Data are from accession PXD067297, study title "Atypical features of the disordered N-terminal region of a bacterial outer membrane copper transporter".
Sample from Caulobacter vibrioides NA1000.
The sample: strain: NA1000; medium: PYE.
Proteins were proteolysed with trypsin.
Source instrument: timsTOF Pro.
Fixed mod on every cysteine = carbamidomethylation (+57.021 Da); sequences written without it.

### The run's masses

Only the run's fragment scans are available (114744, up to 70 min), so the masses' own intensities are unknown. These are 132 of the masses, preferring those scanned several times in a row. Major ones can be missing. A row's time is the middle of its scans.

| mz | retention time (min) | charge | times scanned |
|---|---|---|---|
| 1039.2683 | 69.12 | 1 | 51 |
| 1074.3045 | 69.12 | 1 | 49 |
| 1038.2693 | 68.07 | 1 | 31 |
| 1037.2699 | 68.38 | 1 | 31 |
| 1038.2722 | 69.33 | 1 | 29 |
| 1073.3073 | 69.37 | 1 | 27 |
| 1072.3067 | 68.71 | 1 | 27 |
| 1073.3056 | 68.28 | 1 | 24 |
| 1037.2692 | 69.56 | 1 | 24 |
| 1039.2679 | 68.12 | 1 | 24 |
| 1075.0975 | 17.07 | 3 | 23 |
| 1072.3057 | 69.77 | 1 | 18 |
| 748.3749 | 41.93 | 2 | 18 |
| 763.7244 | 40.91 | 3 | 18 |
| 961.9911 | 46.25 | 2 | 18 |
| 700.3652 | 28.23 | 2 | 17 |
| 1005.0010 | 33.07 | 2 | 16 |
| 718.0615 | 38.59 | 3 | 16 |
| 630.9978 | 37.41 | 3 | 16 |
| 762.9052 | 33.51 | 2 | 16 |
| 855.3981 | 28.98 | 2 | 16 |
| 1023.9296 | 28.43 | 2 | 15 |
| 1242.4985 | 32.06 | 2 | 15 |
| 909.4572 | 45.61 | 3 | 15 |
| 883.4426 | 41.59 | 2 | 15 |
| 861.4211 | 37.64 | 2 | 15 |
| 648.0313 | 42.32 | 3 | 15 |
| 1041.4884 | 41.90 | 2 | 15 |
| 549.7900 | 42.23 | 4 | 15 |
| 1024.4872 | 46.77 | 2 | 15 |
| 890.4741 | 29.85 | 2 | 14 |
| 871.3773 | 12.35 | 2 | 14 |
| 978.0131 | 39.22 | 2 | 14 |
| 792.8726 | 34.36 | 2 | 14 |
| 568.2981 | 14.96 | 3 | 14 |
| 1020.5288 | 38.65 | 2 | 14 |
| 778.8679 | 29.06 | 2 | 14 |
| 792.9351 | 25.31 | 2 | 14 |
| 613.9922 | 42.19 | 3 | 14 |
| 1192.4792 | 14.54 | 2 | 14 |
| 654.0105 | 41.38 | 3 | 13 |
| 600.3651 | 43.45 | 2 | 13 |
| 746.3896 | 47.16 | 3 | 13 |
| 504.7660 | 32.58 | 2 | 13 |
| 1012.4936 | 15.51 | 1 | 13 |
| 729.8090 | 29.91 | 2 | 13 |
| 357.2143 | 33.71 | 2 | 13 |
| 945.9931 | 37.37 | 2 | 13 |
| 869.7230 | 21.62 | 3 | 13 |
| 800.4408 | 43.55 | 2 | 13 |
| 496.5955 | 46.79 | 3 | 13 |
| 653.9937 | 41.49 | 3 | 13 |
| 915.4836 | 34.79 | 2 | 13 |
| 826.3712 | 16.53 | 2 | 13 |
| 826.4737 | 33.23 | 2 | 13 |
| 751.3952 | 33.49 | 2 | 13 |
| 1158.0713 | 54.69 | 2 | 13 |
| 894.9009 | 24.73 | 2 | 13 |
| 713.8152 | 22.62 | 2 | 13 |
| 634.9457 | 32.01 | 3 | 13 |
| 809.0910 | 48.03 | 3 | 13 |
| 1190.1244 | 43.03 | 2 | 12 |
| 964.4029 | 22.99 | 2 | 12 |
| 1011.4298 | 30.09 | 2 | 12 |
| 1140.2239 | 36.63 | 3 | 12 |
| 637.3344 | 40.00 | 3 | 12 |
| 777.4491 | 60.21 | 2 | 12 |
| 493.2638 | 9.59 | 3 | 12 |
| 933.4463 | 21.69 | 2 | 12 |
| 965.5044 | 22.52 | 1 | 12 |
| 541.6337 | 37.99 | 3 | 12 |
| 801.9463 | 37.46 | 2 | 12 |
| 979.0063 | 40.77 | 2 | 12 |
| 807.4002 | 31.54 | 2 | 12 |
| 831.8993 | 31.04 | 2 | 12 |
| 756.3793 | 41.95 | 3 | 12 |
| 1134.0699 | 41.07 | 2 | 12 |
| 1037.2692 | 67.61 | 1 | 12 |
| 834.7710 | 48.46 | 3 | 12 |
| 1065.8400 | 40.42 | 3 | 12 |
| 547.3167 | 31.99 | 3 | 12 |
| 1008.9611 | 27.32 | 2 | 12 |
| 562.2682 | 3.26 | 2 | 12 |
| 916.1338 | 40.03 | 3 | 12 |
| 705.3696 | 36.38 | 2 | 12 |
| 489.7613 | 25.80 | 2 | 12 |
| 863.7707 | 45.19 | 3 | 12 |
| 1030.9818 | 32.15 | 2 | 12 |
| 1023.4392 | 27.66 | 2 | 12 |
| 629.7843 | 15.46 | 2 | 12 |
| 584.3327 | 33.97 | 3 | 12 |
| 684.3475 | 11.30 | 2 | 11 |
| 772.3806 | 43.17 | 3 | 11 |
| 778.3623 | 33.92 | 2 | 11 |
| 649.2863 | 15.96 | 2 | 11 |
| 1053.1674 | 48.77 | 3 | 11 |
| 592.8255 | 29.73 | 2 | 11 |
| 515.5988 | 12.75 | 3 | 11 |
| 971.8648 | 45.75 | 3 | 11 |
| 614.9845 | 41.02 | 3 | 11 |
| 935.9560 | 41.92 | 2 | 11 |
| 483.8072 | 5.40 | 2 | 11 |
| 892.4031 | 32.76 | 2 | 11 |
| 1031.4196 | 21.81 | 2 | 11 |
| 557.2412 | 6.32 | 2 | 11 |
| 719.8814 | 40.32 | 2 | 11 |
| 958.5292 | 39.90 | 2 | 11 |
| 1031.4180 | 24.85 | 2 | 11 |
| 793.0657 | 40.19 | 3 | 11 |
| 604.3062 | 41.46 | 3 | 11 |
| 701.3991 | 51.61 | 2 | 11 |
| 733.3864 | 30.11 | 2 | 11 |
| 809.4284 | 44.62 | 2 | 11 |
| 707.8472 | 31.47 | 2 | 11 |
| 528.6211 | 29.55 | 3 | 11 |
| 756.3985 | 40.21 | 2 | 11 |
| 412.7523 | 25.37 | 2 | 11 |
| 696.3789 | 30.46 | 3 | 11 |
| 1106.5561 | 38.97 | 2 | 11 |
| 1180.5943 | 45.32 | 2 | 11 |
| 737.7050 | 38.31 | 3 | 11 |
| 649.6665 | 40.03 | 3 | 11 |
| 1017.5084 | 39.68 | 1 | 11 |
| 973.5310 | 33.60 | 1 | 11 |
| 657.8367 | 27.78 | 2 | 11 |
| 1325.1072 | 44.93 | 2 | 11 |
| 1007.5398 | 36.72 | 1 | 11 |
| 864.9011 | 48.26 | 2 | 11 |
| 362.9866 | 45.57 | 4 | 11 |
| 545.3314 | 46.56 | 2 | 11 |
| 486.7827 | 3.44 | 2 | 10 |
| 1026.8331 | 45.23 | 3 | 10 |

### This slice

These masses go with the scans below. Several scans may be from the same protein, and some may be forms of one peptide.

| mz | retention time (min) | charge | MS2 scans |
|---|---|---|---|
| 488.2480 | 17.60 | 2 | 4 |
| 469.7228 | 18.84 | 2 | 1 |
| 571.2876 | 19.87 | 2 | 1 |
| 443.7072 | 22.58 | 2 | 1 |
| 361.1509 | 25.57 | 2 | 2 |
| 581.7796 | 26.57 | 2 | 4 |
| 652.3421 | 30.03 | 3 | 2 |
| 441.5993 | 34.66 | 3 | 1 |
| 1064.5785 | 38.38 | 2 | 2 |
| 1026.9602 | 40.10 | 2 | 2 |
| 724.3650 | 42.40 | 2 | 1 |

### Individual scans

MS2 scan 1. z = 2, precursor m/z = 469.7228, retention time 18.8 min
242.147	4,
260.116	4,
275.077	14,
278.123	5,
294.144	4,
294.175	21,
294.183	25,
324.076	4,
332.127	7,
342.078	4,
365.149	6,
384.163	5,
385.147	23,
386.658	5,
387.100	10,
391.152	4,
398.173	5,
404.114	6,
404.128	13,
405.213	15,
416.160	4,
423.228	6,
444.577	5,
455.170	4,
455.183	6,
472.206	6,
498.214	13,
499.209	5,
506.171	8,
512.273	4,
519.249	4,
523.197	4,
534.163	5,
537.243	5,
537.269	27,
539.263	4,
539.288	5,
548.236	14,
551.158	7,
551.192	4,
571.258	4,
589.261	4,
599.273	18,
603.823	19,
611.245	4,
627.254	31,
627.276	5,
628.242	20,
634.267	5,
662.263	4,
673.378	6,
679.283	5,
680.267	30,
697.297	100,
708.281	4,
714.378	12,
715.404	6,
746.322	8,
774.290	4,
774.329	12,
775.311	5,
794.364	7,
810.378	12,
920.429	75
Suggested sequence: QLCNEFK (confidence 99%)
Source protein: MerR-family transcriptional regulator (CCNA_00079, A0A0H3C4F7)
Peak labels: {"y5": 697.30, "b5-18": 627.25, "y5-17": 680.27, "y4": 537.27, "y2": 294.18, "b3-17": 385.15, "b5-17": 628.24, "y3-18": 405.21, "b4-18": 498.21, "y6": 810.38, "b6-18": 774.33, "y3": 423.23, "y5-18": 679.28, "b3-18": 384.16, "b6-17": 775.31, "b2": 242.15, "y4-18": 519.25, "int CNEF": 551.19}

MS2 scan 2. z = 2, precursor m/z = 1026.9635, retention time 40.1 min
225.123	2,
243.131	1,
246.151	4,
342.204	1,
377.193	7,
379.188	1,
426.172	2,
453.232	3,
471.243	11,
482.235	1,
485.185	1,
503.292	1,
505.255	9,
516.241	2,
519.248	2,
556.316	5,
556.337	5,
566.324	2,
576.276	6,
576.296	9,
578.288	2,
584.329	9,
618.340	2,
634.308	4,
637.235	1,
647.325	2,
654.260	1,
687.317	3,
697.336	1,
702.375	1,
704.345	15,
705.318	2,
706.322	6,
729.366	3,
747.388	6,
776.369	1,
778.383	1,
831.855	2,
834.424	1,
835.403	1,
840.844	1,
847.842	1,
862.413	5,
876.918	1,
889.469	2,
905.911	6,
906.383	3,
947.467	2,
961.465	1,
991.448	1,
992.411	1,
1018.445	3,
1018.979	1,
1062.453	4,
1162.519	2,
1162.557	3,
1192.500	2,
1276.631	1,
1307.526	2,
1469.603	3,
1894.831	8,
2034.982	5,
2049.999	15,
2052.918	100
Suggested sequence: ELLDLYDENDEGAAQMAR (confidence 99%)
Source protein: MerR-family transcriptional regulator (CCNA_00079, A0A0H3C4F7)
Peak labels: {"y7": 704.35, "b4": 471.24, "y5": 576.30, "y4": 505.26, "b5": 584.33, "y3": 377.19, "y16^2+": 905.91, "b6": 747.39, "b7": 862.41, "y10": 1062.45, "y2": 246.15, "y13": 1469.60, "b4-18": 453.23, "precursor-17^2+": 1018.45, "y7-17": 687.32, "b6-18": 729.37, "b5-18": 566.32, "y6": 647.33, "b2-18": 225.12, "a7": 834.42, "y15-17^2+": 840.84, "b8": 991.45, "b2": 243.13}

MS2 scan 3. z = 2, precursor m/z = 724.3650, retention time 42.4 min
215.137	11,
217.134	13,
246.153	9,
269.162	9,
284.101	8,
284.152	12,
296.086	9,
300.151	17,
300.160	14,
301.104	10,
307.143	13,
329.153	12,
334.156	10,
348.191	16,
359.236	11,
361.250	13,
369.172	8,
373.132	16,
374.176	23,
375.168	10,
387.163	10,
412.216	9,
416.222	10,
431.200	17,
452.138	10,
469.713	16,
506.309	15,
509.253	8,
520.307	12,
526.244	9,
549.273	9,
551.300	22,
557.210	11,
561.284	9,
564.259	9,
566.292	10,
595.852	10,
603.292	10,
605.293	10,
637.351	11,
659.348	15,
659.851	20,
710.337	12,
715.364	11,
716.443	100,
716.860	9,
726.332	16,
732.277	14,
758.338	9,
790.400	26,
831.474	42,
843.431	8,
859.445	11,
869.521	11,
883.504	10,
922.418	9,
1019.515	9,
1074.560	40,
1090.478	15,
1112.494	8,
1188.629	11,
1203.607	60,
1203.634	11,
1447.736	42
Suggested sequence: MLEGGEDPLFIAR (confidence 99%)
Source protein: Replication-associated recombination protein A (CCNA_01342, A0A0H3C719)
Peak labels: {"y6": 716.44, "y11": 1203.61, "y7": 831.47, "precursor": 1447.74, "y10": 1074.56, "b3": 374.18, "b4": 431.20, "y4": 506.31, "b7": 732.28, "a2": 217.13, "y3": 359.24, "precursor-18^2+": 715.36, "y2": 246.15}

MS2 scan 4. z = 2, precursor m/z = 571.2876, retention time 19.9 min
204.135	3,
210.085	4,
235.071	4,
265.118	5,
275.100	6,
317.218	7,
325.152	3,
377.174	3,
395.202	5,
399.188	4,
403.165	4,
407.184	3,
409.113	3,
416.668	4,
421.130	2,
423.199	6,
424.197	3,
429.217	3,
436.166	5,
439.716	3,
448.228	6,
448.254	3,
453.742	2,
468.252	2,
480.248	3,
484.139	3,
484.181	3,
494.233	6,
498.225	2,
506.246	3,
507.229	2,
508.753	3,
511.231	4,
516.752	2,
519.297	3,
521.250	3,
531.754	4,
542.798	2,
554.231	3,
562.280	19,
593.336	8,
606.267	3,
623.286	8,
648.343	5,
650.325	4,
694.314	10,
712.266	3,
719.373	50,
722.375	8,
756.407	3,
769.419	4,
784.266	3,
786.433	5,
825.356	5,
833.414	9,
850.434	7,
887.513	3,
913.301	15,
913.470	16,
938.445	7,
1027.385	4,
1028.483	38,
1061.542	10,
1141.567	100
Suggested sequence: LDGHAEAMLGK (confidence 99%)
Source protein: MerR-family transcriptional regulator (CCNA_00079, A0A0H3C4F7)
Peak labels: {"precursor": 1141.57, "y7": 719.37, "y10": 1028.48, "precursor-18^2+": 562.28, "y9": 913.47, "b7": 694.31, "b6": 623.29, "b9": 938.45, "y3": 317.22, "b4": 423.20, "y9-18^2+": 448.23, "b5": 494.23, "b8": 825.36, "y6": 648.34, "a4": 395.20, "int AEAM": 403.17, "y5": 519.30, "y4": 448.25, "y2": 204.14, "b10^2+": 498.23}
Probable co-eluting peptide: EYQELM(ox)SVK, charge 2, m/z 571.77; its peaks: y4 480.25, y5 593.34, y6 722.38, y7 850.43

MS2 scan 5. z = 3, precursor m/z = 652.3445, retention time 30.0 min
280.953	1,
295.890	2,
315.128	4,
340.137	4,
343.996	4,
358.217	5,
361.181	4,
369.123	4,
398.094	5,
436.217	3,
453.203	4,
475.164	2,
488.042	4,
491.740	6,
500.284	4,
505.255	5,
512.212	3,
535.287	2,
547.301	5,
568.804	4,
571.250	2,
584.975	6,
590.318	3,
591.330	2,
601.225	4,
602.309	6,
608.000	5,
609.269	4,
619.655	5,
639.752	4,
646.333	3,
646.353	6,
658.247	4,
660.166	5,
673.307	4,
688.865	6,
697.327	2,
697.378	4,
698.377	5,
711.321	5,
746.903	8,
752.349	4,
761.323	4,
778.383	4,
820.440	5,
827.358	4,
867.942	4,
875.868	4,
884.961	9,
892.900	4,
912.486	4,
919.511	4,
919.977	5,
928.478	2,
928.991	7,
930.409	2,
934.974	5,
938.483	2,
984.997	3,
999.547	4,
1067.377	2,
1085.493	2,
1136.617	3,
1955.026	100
Suggested sequence: VSEFVEKHPDESVAILR (confidence 90%)
Source protein: Flagellar M-ring protein (fliF, Q04954)
Peak labels: {"precursor": 1955.03, "y15^2+": 884.96, "y13^2+": 746.90, "y12-17^2+": 688.87, "y16-17^2+": 919.98, "y14^2+": 820.44, "y14^3+": 547.30, "y9": 999.55, "b6-18": 673.31, "y10^2+": 568.80, "y9^2+": 500.28, "y12^2+": 697.38, "precursor-18^3+": 646.33, "y10": 1136.62, "b8-18": 938.48, "y16^2+": 928.48}

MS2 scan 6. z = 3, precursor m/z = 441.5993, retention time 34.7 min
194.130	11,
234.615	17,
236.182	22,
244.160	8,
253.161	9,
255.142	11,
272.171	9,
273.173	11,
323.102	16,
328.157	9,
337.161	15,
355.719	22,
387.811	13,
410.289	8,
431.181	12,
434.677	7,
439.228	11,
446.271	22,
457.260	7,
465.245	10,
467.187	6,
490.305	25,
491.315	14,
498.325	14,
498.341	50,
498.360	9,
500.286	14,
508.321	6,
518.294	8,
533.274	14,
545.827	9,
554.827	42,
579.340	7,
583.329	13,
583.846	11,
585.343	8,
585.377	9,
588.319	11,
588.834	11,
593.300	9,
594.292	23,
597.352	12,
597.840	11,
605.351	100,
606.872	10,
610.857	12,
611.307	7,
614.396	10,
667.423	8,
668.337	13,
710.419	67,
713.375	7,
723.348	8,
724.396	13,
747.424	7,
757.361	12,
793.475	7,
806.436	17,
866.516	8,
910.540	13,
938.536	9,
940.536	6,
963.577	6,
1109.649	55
Suggested sequence: LTEIRPDLLPR (confidence 99%)
Source protein: MerR-family transcriptional regulator (CCNA_00079, A0A0H3C4F7)
Peak labels: {"y10^2+": 605.35, "b6": 710.42, "y4": 498.34, "y9^2+": 554.83, "y8^2+": 490.31, "b6^2+": 355.72, "int TEIR": 500.29, "a8": 910.54, "y2-17": 255.14, "y2": 272.17, "y9-18^2+": 545.83, "b8": 938.54, "y7": 866.52, "b4": 457.26}

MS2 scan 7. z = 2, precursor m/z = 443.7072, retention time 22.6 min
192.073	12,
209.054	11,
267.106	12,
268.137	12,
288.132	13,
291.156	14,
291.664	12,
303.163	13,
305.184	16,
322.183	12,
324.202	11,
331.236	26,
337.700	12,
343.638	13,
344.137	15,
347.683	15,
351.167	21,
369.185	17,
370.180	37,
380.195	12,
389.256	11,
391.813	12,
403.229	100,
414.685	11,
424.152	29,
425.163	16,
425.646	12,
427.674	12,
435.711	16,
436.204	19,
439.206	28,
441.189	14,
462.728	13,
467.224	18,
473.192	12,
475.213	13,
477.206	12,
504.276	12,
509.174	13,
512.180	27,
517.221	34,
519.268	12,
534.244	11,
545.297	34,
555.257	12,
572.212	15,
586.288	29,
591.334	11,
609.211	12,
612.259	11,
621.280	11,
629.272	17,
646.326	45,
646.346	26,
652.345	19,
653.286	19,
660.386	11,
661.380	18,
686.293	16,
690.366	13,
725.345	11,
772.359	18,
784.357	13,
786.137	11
Suggested sequence: NWLHEST (confidence 90%)
Source protein: Flagellar M-ring protein (fliF, Q04954)
Peak labels: {"y5": 586.29, "y6": 772.36, "y4": 473.19, "b4-17": 534.24}

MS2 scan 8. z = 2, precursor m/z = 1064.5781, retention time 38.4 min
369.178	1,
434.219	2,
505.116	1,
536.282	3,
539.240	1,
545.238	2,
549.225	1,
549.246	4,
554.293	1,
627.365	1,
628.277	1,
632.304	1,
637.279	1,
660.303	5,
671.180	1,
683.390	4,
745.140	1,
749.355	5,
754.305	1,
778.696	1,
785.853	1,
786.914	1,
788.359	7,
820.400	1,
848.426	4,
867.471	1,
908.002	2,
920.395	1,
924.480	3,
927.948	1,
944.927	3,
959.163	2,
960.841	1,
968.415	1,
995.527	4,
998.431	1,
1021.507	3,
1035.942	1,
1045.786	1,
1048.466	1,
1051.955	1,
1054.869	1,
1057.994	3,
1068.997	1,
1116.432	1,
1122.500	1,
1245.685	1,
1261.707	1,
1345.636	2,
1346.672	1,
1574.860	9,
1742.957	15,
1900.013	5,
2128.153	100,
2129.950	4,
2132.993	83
Suggested sequence: NLSAPAPGQIALAGPSGGPPVTR (confidence 90%)
Source protein: Flagellar M-ring protein (fliF, Q04954)
Peak labels: {"precursor": 2128.15, "y19": 1742.96, "y17": 1574.86, "y11": 995.53, "y7": 683.39, "y10": 924.48, "b6-18": 536.28, "b6": 554.29, "y9": 867.47, "b14": 1261.71, "b4-17": 369.18}

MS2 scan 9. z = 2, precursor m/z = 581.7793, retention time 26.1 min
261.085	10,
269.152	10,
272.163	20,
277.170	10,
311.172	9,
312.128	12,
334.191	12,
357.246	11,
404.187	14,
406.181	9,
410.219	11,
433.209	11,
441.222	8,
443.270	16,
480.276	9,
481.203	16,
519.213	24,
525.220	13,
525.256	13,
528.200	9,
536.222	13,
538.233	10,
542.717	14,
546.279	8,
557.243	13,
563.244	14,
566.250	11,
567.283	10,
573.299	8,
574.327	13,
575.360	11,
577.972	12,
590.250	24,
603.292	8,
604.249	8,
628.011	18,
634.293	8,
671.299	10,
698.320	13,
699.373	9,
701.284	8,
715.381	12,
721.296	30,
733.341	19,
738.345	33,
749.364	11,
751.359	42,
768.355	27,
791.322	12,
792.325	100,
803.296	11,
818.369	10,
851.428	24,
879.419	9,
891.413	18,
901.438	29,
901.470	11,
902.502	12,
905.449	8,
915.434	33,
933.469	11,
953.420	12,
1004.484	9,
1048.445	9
Suggested sequence: SALVAMADGDGR (confidence 99%)
Source protein: Replication-associated recombination protein A (CCNA_01342, A0A0H3C719)
Peak labels: {"y8": 792.33, "y7": 721.30, "y6": 590.25, "y5": 519.21, "b3": 272.16, "y9": 891.41, "y4": 404.19, "y10": 1004.48, "b6": 573.30}

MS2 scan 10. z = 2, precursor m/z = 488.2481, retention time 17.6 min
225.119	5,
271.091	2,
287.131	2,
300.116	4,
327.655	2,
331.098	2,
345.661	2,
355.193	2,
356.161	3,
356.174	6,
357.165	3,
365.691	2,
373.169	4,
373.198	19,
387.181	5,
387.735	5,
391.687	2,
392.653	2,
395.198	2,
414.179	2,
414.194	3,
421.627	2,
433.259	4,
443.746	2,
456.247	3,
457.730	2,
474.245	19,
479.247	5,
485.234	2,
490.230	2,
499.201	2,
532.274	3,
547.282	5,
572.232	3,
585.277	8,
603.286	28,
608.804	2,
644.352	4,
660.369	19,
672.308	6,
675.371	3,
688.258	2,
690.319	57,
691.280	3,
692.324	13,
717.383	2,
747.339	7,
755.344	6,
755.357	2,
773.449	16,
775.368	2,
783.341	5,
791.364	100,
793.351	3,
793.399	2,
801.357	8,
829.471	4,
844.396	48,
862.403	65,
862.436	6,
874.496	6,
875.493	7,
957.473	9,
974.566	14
Suggested sequence: no reliable match

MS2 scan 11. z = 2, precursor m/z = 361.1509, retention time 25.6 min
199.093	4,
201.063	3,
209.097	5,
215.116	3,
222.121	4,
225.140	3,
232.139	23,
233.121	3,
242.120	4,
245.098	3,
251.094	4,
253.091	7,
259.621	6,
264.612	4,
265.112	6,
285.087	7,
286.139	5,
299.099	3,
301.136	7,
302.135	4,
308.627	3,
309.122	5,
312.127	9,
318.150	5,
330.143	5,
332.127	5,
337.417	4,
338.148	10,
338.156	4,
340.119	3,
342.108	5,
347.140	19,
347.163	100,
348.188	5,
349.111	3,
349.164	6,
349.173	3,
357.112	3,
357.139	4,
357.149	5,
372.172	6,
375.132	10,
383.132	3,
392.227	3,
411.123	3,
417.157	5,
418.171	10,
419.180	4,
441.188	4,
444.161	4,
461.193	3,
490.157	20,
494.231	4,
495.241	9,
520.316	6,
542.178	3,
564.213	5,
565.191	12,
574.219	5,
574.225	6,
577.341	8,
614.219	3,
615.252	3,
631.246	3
Suggested sequence: no confident match

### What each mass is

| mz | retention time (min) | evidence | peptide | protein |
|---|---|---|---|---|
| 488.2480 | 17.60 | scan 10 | unlabelled | - |
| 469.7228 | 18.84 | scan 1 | QLCNEFK | MerR-family transcriptional regulator (A0A0H3C4F7) |
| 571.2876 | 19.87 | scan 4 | LDGHAEAMLGK | MerR-family transcriptional regulator (A0A0H3C4F7) |
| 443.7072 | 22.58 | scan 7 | NWLHEST | fliF |
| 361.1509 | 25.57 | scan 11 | unlabelled | - |
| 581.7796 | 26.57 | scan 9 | SALVAMADGDGR | Replication-associated recombination protein A (A0A0H3C719) |
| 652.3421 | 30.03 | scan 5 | VSEFVEKHPDESVAILR | fliF |
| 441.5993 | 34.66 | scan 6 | LTEIRPDLLPR | MerR-family transcriptional regulator (A0A0H3C4F7) |
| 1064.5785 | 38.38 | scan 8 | NLSAPAPGQIALAGPSGGPPVTR | fliF |
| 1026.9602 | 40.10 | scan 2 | ELLDLYDENDEGAAQMAR | MerR-family transcriptional regulator (A0A0H3C4F7) |
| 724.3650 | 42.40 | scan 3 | MLEGGEDPLFIAR | Replication-associated recombination protein A (A0A0H3C719) |

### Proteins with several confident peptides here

- Scans 1, 2, 4 and 6: 4 peptides of MerR-family transcriptional regulator (CCNA_00079, A0A0H3C4F7). These scans cover residues 15-21, 73-90, 127-137 and 149-159 of its 159 residues.
- Scans 3 and 9: 2 peptides of Replication-associated recombination protein A (CCNA_01342, A0A0H3C719). These scans cover residues 195-206 and 273-285 of its 433 residues.
- Scans 5, 7 and 8: 3 peptides of Flagellar M-ring protein (fliF, Q04954). These scans cover residues 439-461 and 513-536 of its 536 residues.